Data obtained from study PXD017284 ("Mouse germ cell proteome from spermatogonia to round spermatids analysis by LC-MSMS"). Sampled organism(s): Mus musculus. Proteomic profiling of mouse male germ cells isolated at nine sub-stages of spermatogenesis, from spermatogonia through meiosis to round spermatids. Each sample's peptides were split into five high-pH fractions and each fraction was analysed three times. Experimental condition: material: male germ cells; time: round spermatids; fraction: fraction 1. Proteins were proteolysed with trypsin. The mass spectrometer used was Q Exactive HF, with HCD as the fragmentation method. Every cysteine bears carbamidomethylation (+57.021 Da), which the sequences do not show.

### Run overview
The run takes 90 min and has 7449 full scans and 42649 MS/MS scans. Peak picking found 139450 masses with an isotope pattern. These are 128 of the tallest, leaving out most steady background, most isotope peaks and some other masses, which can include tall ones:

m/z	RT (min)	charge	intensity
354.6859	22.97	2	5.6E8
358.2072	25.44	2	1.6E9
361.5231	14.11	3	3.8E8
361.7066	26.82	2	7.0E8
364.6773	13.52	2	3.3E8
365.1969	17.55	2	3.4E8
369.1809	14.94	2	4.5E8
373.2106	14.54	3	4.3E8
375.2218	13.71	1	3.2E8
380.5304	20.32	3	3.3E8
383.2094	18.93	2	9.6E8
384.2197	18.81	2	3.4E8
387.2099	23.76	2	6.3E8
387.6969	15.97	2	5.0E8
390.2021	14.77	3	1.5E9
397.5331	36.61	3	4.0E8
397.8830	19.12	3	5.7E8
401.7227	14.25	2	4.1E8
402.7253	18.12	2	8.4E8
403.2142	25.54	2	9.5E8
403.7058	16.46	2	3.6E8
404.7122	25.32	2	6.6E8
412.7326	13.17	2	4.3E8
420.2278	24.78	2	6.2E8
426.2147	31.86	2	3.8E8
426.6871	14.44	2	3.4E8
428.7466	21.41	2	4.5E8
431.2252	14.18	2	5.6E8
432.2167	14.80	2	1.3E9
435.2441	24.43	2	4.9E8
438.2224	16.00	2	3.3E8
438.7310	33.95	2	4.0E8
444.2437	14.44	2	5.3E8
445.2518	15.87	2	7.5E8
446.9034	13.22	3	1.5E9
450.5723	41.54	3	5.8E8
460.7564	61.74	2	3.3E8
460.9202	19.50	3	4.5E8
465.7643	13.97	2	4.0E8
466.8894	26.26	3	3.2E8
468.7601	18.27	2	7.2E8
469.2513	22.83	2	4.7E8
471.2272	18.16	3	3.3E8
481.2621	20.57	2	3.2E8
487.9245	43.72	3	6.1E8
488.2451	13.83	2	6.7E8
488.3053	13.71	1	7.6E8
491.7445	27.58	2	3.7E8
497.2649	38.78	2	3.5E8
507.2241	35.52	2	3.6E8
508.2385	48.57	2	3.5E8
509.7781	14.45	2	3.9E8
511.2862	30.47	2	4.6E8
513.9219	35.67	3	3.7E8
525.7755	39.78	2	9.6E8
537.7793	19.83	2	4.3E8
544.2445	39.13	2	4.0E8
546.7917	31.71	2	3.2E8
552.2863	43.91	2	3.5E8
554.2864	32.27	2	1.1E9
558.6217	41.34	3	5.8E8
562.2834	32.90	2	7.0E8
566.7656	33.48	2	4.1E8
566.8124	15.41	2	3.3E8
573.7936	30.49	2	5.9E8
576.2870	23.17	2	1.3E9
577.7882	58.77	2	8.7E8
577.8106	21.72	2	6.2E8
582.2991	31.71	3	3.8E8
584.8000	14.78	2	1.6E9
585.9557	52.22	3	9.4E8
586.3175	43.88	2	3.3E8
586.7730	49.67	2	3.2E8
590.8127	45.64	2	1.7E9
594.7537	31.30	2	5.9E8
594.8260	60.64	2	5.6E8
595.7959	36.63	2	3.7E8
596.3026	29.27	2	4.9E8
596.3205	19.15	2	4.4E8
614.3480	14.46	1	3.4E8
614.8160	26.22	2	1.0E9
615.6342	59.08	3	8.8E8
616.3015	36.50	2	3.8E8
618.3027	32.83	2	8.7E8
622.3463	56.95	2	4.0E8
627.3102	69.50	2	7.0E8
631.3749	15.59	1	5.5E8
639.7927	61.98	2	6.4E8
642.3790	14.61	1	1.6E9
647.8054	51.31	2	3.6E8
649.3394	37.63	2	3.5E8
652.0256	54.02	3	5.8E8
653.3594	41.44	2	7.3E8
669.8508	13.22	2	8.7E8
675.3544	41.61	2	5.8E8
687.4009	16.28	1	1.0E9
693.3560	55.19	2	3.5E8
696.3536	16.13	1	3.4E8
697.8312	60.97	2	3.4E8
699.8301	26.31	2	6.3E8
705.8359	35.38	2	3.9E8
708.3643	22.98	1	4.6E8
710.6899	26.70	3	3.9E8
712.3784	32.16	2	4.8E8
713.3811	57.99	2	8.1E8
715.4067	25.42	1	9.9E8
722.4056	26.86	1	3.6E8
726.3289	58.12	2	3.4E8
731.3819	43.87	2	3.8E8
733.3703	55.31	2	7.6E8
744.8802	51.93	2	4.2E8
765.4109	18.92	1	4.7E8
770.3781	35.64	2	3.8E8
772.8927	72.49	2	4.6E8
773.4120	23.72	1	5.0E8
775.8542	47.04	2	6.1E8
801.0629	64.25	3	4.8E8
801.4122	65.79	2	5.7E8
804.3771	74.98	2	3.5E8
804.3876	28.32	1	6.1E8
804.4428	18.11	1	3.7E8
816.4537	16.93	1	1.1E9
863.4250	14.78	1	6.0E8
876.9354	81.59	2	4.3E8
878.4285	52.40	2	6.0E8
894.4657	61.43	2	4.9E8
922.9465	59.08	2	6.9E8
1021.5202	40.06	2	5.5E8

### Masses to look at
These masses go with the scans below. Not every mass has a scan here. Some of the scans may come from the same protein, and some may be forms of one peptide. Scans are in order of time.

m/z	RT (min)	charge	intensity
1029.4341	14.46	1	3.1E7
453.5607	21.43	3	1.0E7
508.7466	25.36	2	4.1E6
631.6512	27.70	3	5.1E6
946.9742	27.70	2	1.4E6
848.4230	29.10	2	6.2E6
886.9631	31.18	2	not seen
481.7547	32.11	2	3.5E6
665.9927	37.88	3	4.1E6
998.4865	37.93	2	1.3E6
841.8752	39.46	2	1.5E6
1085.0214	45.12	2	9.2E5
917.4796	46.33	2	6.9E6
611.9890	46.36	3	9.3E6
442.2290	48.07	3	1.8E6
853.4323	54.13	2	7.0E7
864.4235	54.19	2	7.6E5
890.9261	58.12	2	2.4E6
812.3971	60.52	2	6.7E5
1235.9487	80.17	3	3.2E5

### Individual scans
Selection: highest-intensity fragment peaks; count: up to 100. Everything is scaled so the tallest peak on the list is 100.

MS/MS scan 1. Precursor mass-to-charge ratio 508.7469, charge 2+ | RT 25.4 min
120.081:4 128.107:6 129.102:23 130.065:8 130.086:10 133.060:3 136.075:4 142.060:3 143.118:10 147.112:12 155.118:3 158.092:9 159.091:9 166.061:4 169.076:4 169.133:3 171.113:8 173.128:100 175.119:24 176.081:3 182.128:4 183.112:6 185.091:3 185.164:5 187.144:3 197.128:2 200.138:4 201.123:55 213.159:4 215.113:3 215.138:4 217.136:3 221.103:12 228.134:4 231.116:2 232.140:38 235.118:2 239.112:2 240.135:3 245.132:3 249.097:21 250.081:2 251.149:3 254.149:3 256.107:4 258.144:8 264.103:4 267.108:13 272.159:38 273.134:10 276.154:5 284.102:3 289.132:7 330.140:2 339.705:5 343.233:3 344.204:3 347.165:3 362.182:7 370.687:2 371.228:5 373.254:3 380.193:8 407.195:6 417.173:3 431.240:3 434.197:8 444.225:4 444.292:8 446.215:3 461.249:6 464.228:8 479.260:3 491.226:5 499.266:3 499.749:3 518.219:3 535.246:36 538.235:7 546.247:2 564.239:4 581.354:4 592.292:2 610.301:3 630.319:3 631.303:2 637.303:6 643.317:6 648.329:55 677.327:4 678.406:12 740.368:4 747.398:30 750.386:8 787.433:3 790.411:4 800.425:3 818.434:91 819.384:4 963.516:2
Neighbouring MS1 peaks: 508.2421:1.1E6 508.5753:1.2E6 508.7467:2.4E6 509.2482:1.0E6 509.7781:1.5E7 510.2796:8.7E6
Leading candidate: EHLVMMEK, 0.90
Marked peaks:
* 129.102 = y1-H2O
* 130.086 = y1-NH3
* 147.112 = y1
* 239.112 = a2
* 240.135 = b4^2+
* 249.097 = b2-H2O
* 258.144 = y2-H2O
* 267.108 = b2
* 276.154 = y2
* 362.182 = b3-H2O
* 380.193 = b3
* 407.195 = y3
* 444.225 = y7^2+
* 461.249 = b4-H2O
* 479.260 = b4
* 538.235 = y4
* 592.292 = b5-H2O
* 610.301 = b5
* 637.303 = y5
* 750.386 = y6

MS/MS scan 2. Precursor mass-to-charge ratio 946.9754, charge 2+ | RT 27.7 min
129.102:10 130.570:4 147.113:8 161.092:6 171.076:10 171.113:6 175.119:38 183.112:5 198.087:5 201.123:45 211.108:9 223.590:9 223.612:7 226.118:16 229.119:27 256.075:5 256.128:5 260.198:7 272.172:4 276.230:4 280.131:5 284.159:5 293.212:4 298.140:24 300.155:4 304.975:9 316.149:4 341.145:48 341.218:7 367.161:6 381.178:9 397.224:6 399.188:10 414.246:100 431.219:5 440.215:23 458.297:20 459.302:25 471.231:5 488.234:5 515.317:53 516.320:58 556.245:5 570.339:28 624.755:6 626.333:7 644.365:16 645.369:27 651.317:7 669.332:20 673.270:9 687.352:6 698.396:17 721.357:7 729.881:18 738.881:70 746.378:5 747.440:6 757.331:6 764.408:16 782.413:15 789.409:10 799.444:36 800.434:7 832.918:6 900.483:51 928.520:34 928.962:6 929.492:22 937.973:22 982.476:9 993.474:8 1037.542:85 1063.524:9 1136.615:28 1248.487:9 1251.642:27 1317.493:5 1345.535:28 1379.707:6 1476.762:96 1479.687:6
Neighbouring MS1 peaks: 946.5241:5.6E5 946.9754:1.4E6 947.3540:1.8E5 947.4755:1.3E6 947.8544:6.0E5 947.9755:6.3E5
Leading candidate: EVSTPQDVHTTQGVPAAR, 0.99
Marked peaks:
* 175.119 = y1
* 201.123 = a2
* 211.108 = b2-H2O
* 226.118 = int. PQ
* 229.119 = b2
* 298.140 = b3-H2O
* 316.149 = b3
* 341.145 = int. PQD
* 397.224 = y4-NH3
* 399.188 = b4-H2O
* 414.246 = y4
* 440.215 = int. PQDV
* 488.234 = b9-H2O^2+
* 570.339 = y6
* 626.333 = y12^2+
* 698.396 = y7
* 729.881 = y14-H2O^2+
* 738.881 = y14^2+
* 757.331 = b7
* 782.413 = y8-NH3
* 789.409 = y15^2+
* 799.444 = y8
* 832.918 = y16^2+
* 900.483 = y9
* 937.973 = parent-H2O^2+
* 993.474 = b9
* 1037.542 = y10
* 1136.615 = y11
* 1251.642 = y12
* 1379.707 = y13
* 1476.762 = y14
* 1479.687 = b14

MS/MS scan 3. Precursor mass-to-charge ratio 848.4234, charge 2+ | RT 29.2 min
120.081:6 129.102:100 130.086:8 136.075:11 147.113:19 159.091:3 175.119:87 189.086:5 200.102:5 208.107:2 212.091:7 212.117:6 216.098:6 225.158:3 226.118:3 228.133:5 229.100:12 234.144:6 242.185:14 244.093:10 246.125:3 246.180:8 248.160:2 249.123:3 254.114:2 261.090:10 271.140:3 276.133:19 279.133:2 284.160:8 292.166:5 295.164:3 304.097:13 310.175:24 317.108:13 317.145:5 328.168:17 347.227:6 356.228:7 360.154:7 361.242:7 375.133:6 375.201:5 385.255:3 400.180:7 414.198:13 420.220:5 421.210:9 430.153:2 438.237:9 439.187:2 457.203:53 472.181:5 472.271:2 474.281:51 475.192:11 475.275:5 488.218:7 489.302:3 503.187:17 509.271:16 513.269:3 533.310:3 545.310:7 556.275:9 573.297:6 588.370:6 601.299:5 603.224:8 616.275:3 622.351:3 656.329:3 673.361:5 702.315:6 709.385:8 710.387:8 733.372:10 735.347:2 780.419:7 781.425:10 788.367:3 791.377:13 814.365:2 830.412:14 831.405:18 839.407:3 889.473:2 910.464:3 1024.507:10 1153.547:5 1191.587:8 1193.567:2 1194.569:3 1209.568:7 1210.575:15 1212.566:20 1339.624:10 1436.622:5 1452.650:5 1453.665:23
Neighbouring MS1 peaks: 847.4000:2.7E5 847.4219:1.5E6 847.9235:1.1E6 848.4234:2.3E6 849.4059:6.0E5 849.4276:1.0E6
Leading candidate: unknown

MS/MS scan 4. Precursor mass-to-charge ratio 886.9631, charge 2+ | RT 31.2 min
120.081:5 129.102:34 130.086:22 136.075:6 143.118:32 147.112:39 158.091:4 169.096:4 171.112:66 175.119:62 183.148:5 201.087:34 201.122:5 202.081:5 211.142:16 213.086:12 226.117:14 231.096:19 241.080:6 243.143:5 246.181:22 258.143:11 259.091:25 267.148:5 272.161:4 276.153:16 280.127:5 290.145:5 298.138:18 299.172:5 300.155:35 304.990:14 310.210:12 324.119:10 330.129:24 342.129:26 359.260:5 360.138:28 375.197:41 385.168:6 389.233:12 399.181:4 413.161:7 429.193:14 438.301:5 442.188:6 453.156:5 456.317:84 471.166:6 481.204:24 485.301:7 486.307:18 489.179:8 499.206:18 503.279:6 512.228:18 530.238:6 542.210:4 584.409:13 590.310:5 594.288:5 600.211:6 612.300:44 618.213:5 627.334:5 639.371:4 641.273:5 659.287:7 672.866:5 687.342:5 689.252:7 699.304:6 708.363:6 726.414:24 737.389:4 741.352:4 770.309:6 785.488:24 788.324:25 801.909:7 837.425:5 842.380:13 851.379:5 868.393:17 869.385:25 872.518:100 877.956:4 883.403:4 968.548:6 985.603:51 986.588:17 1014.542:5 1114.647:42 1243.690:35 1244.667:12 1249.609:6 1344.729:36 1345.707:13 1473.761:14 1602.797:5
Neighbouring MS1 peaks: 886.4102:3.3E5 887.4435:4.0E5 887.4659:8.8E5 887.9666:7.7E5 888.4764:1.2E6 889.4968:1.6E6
Leading candidate: VAEETEEISSNKPLVK, 0.99
Marked peaks:
* 129.102 = y1-H2O
* 130.086 = y1-NH3
* 143.118 = a2
* 147.112 = y1
* 171.112 = b2
* 183.148 = int. PL-CO
* 201.087 = int. AE
* 201.122 = int. IS
* 202.081 = int. SN
* 211.142 = int. PL
* 213.086 = int. ET-H2O
* 231.096 = int. ET
* 241.080 = int. EE-H2O
* 243.143 = int. NK
* 246.181 = y2
* 259.091 = int. EE
* 272.161 = a3
* 300.155 = b3
* 310.210 = int. PLV
* 330.129 = int. AEE
* 342.129 = int. EET-H2O
* 359.260 = y3
* 360.138 = int. EET
* 429.193 = b4
* 456.317 = y4
* 489.179 = int. EETE
* 512.228 = b5-H2O
* 530.238 = b5
* 584.409 = y5
* 641.273 = b6-H2O
* 659.287 = b6
* 672.866 = y12^2+
* 737.389 = y13^2+
* 770.309 = b7-H2O
* 785.488 = y7
* 788.324 = b7
* 801.909 = y14^2+
* 837.425 = y15^2+
* 872.518 = y8
* 877.956 = parent-H2O^2+
* 883.403 = b8-H2O
* 985.603 = y9
* 1114.647 = y10
* 1243.690 = y11
* 1344.729 = y12
* 1473.761 = y13
* 1602.797 = y14

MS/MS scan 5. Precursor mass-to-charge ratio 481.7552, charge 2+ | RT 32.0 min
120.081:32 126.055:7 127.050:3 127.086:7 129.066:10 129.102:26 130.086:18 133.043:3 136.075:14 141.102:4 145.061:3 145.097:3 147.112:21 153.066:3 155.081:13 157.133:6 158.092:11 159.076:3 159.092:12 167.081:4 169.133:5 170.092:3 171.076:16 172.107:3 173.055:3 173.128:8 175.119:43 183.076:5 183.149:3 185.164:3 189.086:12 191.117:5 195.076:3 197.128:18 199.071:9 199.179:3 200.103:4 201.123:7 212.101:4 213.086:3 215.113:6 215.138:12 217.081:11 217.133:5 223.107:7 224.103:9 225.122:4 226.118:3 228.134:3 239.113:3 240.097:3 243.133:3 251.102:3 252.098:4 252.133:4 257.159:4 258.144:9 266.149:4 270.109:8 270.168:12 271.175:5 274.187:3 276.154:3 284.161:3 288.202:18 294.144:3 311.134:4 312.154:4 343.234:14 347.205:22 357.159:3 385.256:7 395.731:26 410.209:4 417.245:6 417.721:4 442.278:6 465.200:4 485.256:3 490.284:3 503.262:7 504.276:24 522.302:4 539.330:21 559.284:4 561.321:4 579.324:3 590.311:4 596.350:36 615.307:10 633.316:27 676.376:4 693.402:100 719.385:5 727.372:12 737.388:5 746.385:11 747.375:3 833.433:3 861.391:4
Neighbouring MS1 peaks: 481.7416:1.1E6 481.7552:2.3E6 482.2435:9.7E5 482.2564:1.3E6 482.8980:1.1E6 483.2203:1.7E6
Leading candidate: DGPPGPPGLR, 0.99
Marked peaks:
* 145.061 = a2
* 158.092 = y1-NH3
* 173.055 = b2
* 175.119 = y1
* 252.098 = b3-H2O
* 252.133 = int. GPP
* 270.109 = b3
* 270.168 = y5^2+
* 271.175 = y2-NH3
* 288.202 = y2
* 347.205 = y7^2+
* 395.731 = y8^2+
* 442.278 = y4
* 503.262 = int. PPGPPG
* 522.302 = y5-NH3
* 539.330 = y5
* 579.324 = y6-NH3
* 596.350 = y6
* 676.376 = y7-NH3
* 693.402 = y7
Likely also present: ESIESEIR (2+, m/z 481.74): b2 217.081, y3 417.245, y4 504.276, y5 633.316, y7 833.433

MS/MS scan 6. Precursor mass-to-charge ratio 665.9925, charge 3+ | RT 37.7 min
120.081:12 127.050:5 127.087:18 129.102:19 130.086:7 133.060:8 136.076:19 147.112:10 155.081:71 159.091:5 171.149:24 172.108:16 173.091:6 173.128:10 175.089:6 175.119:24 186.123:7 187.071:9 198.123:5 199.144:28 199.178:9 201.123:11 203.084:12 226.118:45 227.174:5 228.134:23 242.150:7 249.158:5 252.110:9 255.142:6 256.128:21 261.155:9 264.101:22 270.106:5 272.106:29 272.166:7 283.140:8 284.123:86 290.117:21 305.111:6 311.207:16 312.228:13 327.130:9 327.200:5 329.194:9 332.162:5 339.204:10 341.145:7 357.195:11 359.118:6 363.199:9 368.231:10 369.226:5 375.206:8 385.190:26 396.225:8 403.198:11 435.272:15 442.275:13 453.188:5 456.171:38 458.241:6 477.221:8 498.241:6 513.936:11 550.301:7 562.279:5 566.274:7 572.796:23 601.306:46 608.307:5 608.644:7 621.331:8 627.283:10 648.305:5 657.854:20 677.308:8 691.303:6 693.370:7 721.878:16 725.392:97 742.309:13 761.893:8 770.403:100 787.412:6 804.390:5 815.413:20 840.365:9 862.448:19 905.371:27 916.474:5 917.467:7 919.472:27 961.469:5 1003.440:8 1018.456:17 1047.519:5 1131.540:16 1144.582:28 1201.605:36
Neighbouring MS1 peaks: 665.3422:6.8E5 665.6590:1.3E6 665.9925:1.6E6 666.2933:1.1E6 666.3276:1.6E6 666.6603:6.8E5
Leading candidate: GDPGEPGALGPQGHPGELGPR isolated at M+1, 0.99
Marked peaks:
* 175.119 = y1
* 226.118 = int. PGA
* 242.150 = int. GAL
* 255.142 = y2-NH3
* 270.106 = b3
* 283.140 = int. GPQ
* 284.123 = int. PGE
* 327.130 = b4
* 329.194 = y3
* 339.204 = int. PGAL
* 341.145 = int. GEPG
* 363.199 = y7^2+
* 396.225 = int. LGPQ
* 442.275 = y4
* 456.171 = b5
* 572.796 = y11^2+
* 601.306 = y12^2+
* 608.307 = y19^3+
* 608.644 = y19^3+ isotope
* 627.283 = b14-NH3^2+
* 657.854 = y13^2+
* 693.370 = y14^2+
* 721.878 = y15^2+
* 725.392 = y7
* 761.893 = y16-NH3^2+
* 770.403 = y16^2+
* 862.448 = y8
* 919.472 = y9
* 1047.519 = y10
* 1144.582 = y11
* 1201.605 = y12

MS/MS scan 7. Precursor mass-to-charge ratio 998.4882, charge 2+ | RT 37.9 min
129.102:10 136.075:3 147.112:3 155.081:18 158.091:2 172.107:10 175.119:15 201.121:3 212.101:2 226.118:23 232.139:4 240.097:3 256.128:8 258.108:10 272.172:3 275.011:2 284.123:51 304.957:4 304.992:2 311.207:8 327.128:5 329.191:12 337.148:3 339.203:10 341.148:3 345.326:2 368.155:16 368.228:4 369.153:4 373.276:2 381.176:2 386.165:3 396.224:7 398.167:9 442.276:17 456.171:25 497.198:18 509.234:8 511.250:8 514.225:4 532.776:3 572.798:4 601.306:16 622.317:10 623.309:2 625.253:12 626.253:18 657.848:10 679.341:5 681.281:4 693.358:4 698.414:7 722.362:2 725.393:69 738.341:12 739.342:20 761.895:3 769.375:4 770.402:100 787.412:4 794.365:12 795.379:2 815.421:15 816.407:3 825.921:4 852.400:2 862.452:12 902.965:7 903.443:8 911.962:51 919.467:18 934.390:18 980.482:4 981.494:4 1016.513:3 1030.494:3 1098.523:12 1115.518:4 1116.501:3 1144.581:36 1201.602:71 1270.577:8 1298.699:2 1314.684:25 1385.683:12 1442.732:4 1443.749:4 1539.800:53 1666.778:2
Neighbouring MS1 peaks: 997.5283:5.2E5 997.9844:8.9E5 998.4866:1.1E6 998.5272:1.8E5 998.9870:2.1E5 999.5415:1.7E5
Leading candidate: GDPGEPGALGPQGHPGELGPR isolated at M+1, 0.99
Marked peaks:
* 155.081 = int. PG
* 158.091 = y1-NH3
* 175.119 = y1
* 226.118 = int. PQ
* 272.172 = y2
* 284.123 = int. PGE
* 327.128 = b4
* 329.191 = y3
* 339.203 = int. PGAL
* 381.176 = int. PGEP
* 396.224 = int. LGPQ
* 442.276 = y4
* 456.171 = b5
* 509.234 = int. PGEPGA
* 572.798 = y11^2+
* 601.306 = y12^2+
* 657.848 = y13^2+
* 681.281 = b8
* 693.358 = y14^2+
* 725.393 = y7
* 761.895 = y16-NH3^2+
* 770.402 = y16^2+
* 794.365 = b9
* 825.921 = y17-H2O^2+
* 862.452 = y8
* 902.965 = y19-H2O^2+
* 903.443 = y19-NH3^2+
* 911.962 = y19^2+
* 919.467 = y9
* 1030.494 = y10-NH3
* 1115.518 = b13-H2O
* 1116.501 = b13-NH3
* 1144.581 = y11
* 1201.602 = y12
* 1270.577 = b14
* 1314.684 = y13
* 1442.732 = y15
* 1539.800 = y16
* 1666.778 = b18

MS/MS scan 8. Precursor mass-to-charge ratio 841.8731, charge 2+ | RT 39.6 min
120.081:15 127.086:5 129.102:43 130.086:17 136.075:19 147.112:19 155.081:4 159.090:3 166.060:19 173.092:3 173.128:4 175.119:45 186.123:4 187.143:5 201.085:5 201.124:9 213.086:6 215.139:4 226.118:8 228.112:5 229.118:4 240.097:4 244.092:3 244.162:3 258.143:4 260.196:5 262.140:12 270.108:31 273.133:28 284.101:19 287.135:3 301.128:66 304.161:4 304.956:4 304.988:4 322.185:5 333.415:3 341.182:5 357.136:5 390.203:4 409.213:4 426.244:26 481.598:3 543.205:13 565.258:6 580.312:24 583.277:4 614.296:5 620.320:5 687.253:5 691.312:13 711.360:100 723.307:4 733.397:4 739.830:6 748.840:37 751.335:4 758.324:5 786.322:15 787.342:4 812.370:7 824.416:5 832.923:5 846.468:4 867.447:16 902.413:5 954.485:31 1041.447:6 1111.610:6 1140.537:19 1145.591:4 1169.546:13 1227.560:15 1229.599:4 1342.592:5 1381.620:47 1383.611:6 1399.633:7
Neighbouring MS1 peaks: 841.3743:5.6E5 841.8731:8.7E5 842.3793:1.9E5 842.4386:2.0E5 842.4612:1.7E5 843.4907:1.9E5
Leading candidate: GEPGDSGESGVPGMPGPR, 0.99
Marked peaks:
* 127.086 = int. PG-CO
* 155.081 = int. PG
* 175.119 = y1
* 270.108 = int. PGD
* 341.182 = int. SGVP
* 409.213 = y4-NH3
* 426.244 = y4
* 543.205 = b6
* 614.296 = y13^2+
* 691.312 = y15-H2O^2+
* 711.360 = y7
* 739.830 = y16-H2O^2+
* 748.840 = y16^2+
* 867.447 = y9
* 954.485 = y10
* 1140.537 = y12
* 1227.560 = y13
* 1342.592 = y14
* 1381.620 = y15-H2O
* 1399.633 = y15

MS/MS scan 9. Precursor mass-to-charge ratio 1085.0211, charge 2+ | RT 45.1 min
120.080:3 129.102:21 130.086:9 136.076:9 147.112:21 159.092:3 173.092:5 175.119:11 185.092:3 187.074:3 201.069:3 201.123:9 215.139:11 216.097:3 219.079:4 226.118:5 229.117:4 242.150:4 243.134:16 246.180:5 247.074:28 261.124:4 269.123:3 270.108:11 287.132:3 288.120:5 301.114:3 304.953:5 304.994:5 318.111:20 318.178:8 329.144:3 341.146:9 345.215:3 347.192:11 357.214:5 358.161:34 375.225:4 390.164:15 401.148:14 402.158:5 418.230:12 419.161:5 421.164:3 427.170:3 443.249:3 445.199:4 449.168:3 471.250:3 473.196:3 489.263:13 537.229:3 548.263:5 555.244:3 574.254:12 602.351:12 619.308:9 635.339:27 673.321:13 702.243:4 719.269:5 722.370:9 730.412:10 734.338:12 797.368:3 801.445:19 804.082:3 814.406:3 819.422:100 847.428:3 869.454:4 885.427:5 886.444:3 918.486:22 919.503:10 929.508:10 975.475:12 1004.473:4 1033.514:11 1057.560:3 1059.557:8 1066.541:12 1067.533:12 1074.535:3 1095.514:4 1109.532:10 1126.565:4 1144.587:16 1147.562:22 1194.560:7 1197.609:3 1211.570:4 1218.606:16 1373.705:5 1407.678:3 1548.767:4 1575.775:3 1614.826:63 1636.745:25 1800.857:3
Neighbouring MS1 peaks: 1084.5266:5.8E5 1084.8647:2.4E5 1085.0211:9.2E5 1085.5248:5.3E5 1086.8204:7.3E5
Leading candidate: NPSASHSDSVLVQIDATEGNK, 0.90
Marked peaks:
* 129.102 = y1-H2O
* 130.086 = y1-NH3
* 147.112 = y1
* 318.178 = y3
* 548.263 = y5
* 619.308 = y6
* 635.339 = y12-NH3^2+
* 734.338 = y7
* 847.428 = y8
* 975.475 = y9
* 1074.535 = y10
* 1095.514 = b11
* 1194.560 = b12
* 1373.705 = y13
* 1575.775 = y15

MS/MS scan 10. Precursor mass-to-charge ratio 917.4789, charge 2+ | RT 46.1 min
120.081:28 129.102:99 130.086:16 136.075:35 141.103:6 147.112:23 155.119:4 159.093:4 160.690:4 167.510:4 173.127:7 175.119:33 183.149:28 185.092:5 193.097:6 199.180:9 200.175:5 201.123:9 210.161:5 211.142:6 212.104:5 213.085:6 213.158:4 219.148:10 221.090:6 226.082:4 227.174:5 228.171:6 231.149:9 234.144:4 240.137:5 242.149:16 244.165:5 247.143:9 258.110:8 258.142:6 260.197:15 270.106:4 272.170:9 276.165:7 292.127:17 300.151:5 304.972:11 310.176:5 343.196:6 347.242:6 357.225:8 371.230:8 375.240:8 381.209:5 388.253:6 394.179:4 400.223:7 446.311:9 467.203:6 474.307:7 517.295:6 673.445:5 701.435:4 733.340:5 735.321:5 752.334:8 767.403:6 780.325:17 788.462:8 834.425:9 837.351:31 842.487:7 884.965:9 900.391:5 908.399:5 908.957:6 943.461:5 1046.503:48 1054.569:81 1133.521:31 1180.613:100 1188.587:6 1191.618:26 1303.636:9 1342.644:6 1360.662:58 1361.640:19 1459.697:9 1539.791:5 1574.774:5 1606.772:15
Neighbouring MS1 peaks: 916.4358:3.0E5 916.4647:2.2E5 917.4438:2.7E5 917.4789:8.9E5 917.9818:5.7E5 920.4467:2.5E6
Leading candidate: KVFVGGLSPDTSEEQIK, 0.99
Marked peaks:
* 120.081 = imm F
* 129.102 = y1-H2O
* 130.086 = y1-NH3
* 147.112 = y1
* 200.175 = a2
* 210.161 = b2-H2O
* 211.142 = b2-NH3
* 228.171 = b2
* 260.197 = y2
* 347.242 = a3
* 357.225 = b3-H2O
* 371.230 = y3-NH3
* 375.240 = b3
* 388.253 = y3
* 446.311 = a4
* 474.307 = b4
* 517.295 = y4
* 701.435 = b7
* 788.462 = b8
* 834.425 = y7
* 908.957 = parent-NH3^2+
* 1046.503 = y9
* 1133.521 = y10
* 1303.636 = y12
* 1342.644 = y13-H2O
* 1360.662 = y13
* 1574.774 = b15
* 1606.772 = y15

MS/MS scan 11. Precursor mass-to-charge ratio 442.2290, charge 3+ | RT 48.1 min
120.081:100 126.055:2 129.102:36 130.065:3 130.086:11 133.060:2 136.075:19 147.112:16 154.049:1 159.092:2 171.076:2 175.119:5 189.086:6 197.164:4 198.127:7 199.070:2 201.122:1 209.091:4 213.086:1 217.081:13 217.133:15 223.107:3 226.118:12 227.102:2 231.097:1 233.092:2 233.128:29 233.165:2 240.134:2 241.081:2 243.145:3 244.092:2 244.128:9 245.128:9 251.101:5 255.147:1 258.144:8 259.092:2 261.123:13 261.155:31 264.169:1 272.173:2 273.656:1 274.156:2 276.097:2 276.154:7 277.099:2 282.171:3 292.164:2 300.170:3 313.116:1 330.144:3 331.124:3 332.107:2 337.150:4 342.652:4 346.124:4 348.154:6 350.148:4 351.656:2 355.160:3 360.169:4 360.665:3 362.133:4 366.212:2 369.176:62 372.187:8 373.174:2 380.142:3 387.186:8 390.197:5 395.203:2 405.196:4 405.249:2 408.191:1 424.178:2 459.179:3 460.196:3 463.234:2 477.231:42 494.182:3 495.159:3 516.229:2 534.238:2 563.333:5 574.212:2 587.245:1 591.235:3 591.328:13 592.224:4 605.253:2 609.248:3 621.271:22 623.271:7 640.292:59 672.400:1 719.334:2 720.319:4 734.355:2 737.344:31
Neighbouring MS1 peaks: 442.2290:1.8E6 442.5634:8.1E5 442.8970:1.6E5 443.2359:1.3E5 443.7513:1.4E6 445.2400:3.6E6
Leading candidate: KYWLISEEEK, 0.99
Marked peaks:
* 129.102 = y1-H2O
* 130.086 = y1-NH3
* 136.075 = imm Y
* 147.112 = y1
* 159.092 = imm W
* 258.144 = y2-H2O
* 264.169 = a2
* 274.156 = b2-H2O
* 276.154 = y2
* 292.164 = b2
* 387.186 = y3-H2O
* 405.196 = y3
* 516.229 = y4-H2O
* 534.238 = y4
* 563.333 = a4
* 591.328 = b4
* 621.271 = y5
* 734.355 = y6

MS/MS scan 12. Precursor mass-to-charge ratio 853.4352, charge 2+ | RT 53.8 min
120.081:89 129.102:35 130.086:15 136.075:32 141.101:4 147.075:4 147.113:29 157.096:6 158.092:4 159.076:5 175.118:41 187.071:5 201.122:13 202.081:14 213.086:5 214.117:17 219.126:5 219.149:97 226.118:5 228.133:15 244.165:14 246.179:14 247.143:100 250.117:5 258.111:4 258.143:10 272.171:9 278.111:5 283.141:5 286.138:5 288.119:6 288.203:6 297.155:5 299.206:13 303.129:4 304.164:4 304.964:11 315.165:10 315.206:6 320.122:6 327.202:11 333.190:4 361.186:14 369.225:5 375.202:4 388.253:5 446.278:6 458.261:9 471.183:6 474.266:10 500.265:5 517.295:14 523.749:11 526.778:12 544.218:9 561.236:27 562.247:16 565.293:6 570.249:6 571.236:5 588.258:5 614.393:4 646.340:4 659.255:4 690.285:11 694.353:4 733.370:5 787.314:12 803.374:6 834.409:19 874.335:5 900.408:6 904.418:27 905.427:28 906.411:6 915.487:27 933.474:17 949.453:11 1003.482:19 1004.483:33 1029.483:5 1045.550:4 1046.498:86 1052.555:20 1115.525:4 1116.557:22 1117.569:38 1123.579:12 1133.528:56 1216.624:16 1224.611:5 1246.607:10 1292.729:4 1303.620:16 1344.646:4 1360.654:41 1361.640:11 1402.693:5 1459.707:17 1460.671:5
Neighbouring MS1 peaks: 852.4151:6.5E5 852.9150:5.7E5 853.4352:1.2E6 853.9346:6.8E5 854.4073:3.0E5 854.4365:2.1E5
Against scan 10, this peptide measures about 128.09 Da lighter. Recurring here: that scan's y1, y3, y4, y7, y9, y10, y12 and y13.
Leading candidate: VFVGGLSPDTSEEQIK, 0.99
Marked peaks:
* 120.081 = imm F
* 129.102 = y1-H2O
* 130.086 = y1-NH3
* 147.113 = y1
* 157.096 = int. VG
* 201.122 = int. LS
* 213.086 = int. PD
* 214.117 = int. VGG
* 219.149 = a2
* 228.133 = int. GGL
* 247.143 = b2
* 258.143 = int. GLS
* 304.164 = int. FVG
* 315.165 = int. GGLS
* 327.202 = int. VGGL
* 361.186 = int. FVGG
* 388.253 = y3
* 500.265 = y4-NH3
* 517.295 = y4
* 523.749 = y9^2+
* 646.340 = y5
* 733.370 = y6
* 834.409 = y7
* 949.453 = y8
* 1029.483 = y9-NH3
* 1046.498 = y9
* 1115.525 = y10-H2O
* 1133.528 = y10
* 1246.607 = y11
* 1303.620 = y12
* 1360.654 = y13
* 1459.707 = y14

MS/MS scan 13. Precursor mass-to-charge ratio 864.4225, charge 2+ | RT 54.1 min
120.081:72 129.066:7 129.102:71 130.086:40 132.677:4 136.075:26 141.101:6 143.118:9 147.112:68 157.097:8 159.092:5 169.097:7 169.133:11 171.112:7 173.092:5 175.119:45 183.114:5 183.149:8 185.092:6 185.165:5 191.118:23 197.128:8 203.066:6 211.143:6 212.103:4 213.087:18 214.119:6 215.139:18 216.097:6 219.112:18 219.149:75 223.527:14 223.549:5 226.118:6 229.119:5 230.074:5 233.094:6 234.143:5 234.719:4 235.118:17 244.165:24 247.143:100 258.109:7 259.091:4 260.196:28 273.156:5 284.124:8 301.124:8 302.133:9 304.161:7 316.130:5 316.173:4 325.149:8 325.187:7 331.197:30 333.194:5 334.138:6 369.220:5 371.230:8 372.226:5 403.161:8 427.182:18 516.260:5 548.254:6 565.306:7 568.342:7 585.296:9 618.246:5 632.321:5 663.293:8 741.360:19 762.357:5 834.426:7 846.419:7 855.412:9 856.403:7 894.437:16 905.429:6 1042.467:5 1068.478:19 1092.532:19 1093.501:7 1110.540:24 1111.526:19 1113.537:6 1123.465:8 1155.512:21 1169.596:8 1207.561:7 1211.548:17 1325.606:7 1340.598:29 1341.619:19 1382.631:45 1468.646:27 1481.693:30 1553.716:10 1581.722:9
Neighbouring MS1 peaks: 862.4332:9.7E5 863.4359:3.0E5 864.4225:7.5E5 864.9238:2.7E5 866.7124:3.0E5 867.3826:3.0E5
Against scan 12, this peptide measures about 21.97 Da heavier. The peaks in common include scan 12's b2, y1 and y7. Shifted by that mass: scan 12's y9 to 1068.478, y10 to 1155.512, y12 to 1325.606, y13 to 1382.631, y14 to 1481.693.
Leading candidate: VFVGGLSPDTSEEQIK with a sodium ion in place of a proton (+21.982 Da); the site is not settled, 0.90
Marked peaks:
* 120.081 = imm F
* 129.102 = y1-H2O
* 130.086 = y1-NH3
* 143.118 = int. GL-CO
* 147.112 = y1
* 157.097 = int. VG
* 171.112 = int. GL
* 185.092 = int. SP
* 214.119 = int. VGG
* 219.149 = a2
* 247.143 = b2
* 258.109 = int. EQ
* 259.091 = int. EE
* 260.196 = y2
* 371.230 = y3-NH3
* 741.360 = y14^2+
* 834.426 = y7
* 855.412 = parent-H2O^2+
* 894.437 = b9
* 1068.478 = y9
* 1155.512 = y10
* 1211.548 = b12
* 1325.606 = y12
* 1340.598 = b13
* 1382.631 = y13
* 1468.646 = b14
* 1481.693 = y14
* 1581.722 = b15

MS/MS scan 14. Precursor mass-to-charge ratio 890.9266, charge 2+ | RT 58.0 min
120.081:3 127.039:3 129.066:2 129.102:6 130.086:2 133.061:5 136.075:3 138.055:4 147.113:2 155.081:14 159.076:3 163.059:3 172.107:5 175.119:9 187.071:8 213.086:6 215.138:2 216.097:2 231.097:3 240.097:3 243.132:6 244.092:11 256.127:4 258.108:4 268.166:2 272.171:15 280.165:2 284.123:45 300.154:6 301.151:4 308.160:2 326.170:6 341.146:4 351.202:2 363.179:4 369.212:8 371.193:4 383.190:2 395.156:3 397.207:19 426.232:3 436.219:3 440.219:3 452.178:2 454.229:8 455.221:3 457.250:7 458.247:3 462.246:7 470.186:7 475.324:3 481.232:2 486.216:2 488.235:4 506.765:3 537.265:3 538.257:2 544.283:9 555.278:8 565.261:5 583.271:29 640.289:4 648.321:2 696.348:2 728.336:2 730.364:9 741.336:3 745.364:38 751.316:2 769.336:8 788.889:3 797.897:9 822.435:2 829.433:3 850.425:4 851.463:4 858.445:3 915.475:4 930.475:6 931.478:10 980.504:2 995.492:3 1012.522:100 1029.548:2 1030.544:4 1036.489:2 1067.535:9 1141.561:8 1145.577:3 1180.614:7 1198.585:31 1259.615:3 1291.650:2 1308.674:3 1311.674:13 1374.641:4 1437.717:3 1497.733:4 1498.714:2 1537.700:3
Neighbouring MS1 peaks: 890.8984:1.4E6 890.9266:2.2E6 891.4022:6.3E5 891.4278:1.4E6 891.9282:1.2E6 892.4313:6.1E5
Leading candidate: GEPGELGEPGLPGEVGMR, 0.99
Marked peaks:
* 155.081 = int. PG
* 159.076 = a2
* 175.119 = y1
* 187.071 = b2
* 215.138 = int. EL-CO
* 243.132 = int. EL
* 256.127 = a3
* 268.166 = int. PGL
* 284.123 = b3
* 300.154 = int. GEL
* 341.146 = b4
* 363.179 = y3
* 383.190 = int. PGEV
* 397.207 = int. PGEL
* 452.178 = b5-H2O
* 454.229 = int. PGELG
* 462.246 = y4
* 470.186 = b5
* 506.765 = y10^2+
* 555.278 = a6
* 565.261 = b6-H2O
* 583.271 = b6
* 640.289 = b7
* 648.321 = y6
* 728.336 = y7-NH3
* 741.336 = a8
* 745.364 = y7
* 751.316 = b8-H2O
* 769.336 = b8
* 788.889 = y16-H2O^2+
* 797.897 = y16^2+
* 858.445 = y8
* 915.475 = y9
* 995.492 = y10-NH3
* 1012.522 = y10
* 1036.489 = b11
* 1141.561 = y11
* 1198.585 = y12
* 1311.674 = y13
* 1497.733 = y15
Likely also present: ETLEQLSEFNDSLKK (2+, m/z 890.95): y1 147.113, b2 231.097, y4 475.324, y7 851.463, y8 980.504, y9 1067.535, y10 1180.614, y11 1308.674, y12 1437.717

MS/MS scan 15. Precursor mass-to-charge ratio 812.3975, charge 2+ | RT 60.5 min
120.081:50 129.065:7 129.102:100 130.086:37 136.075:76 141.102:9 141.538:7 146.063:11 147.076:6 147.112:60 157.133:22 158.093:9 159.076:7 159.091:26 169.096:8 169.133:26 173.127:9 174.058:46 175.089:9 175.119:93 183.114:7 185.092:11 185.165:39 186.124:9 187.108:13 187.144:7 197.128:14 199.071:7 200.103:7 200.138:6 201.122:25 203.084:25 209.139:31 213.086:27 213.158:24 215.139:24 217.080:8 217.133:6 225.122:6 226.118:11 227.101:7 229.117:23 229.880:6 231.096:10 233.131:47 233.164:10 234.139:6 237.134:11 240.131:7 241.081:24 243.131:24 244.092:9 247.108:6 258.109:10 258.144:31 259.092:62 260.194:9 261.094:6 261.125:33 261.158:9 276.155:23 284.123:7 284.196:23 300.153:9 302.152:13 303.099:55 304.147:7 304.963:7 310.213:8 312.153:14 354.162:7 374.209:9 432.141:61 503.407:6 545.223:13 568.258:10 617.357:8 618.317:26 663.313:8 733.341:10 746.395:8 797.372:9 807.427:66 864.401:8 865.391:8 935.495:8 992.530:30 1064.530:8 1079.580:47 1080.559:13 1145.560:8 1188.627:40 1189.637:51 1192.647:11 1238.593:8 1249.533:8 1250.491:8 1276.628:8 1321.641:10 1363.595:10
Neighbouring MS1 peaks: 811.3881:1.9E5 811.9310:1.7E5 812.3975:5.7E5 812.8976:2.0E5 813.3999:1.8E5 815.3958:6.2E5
Leading candidate: [+42.0106]-MEELSGKPLSYAEK, 0.99
Marked peaks:
* 129.102 = y1-H2O
* 130.086 = y1-NH3
* 136.075 = imm Y
* 146.063 = a1
* 147.112 = y1
* 174.058 = b1
* 258.144 = y2-H2O
* 276.155 = y2
* 303.099 = b2
* 432.141 = b3
* 545.223 = b4
* 807.427 = y7
* 992.530 = y9
* 1079.580 = y10
* 1192.647 = y11

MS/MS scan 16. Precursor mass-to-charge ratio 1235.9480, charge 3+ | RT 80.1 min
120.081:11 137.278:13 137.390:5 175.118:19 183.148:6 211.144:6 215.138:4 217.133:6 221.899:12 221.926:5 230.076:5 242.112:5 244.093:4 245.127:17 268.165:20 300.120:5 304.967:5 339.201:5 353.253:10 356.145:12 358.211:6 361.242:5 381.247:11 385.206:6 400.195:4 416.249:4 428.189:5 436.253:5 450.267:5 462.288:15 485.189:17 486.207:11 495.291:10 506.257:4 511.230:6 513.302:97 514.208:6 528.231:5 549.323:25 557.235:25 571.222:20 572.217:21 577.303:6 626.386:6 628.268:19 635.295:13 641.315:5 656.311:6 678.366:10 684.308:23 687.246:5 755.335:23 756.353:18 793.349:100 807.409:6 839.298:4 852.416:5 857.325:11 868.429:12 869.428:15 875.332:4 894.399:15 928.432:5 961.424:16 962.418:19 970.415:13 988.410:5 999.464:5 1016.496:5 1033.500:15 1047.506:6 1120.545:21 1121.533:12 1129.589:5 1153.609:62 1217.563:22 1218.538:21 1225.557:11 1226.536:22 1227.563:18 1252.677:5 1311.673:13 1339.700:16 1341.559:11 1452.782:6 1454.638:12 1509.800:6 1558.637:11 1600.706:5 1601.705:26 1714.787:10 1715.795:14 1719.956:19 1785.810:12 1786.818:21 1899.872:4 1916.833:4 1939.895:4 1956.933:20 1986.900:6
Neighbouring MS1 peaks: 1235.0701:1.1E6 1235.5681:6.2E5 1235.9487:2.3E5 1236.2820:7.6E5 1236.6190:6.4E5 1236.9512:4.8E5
Leading candidate: EKNEAENLEENEEPFIAPLGLSVPSDVELPPTAK, 0.90
Marked peaks:
* 120.081 = imm F
* 242.112 = b4-H2O^2+
* 268.165 = int. PLG
* 300.120 = int. PSD
* 339.201 = int. APLG
* 356.145 = int. EEP
* 358.211 = int. PFI
* 381.247 = int. PLGL
* 416.249 = y4
* 495.291 = y5-H2O
* 513.302 = y5
* 528.231 = int. PSDVE
* 577.303 = y11^2+
* 626.386 = y6
* 641.315 = int. PSDVEL
* 928.432 = b8
* 1153.609 = y11
* 1227.563 = b22^2+
* 1252.677 = y12
* 1339.700 = y13
* 1452.782 = y14
* 1509.800 = y15
* 1558.637 = b13
* 1719.956 = y17
* 1986.900 = b17

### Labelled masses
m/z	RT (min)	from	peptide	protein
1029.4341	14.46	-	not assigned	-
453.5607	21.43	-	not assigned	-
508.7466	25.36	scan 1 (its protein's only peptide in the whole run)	EHLVMMEK	Clk3 (rests on one peptide)
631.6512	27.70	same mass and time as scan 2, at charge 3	EVSTPQDVHTTQGVPAAR	Vps13c
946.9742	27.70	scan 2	EVSTPQDVHTTQGVPAAR	Vps13c
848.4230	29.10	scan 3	not assigned	-
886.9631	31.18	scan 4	VAEETEEISSNKPLVK	Cfdp1
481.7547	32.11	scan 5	DGPPGPPGLR	Col22a1
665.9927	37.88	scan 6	GDPGEPGALGPQGHPGELGPR isolated at M+1	Col22a1
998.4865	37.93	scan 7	GDPGEPGALGPQGHPGELGPR isolated at M+1	Col22a1
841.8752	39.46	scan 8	GEPGDSGESGVPGMPGPR	Col22a1
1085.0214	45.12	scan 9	NPSASHSDSVLVQIDATEGNK	Vps13c
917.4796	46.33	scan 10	KVFVGGLSPDTSEEQIK	Hnrnpdl
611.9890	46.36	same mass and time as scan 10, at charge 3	KVFVGGLSPDTSEEQIK	Hnrnpdl
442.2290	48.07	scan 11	KYWLISEEEK	Fbxo3
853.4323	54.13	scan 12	VFVGGLSPDTSEEQIK	Hnrnpdl
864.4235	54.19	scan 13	VFVGGLSPDTSEEQIK and a sodium ion in place of a proton (+21.982 Da), position not fixed by the fragments	Hnrnpdl
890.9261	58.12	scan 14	GEPGELGEPGLPGEVGMR	Col22a1
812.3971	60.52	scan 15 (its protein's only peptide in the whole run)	[+42.0106]-MEELSGKPLSYAEK	Palb2 (rests on one peptide)
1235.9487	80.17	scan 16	EKNEAENLEENEEPFIAPLGLSVPSDVELPPTAK	Sfswap

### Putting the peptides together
- Scans 2 and 9: 2 peptides of Intermembrane lipid transfer protein VPS13C (Vps13c, Q8BX70). These scans cover residues 1394-1411 and 2512-2532 of its 3748 residues.
- Scans 5, 6, 7, 8 and 14: 4 peptides of Collagen, type XXII, alpha 1 (Col22a1, E9Q7P1). These scans cover residues 558-575, 693-702, 775-792 and 881-901 of its 1613 residues.
- Scans 10, 12 and 13: 2 peptides of Heterogeneous nuclear ribonucleoprotein D-like (Hnrnpdl, Q9Z130). These scans cover residues 115-131 of its 301 residues.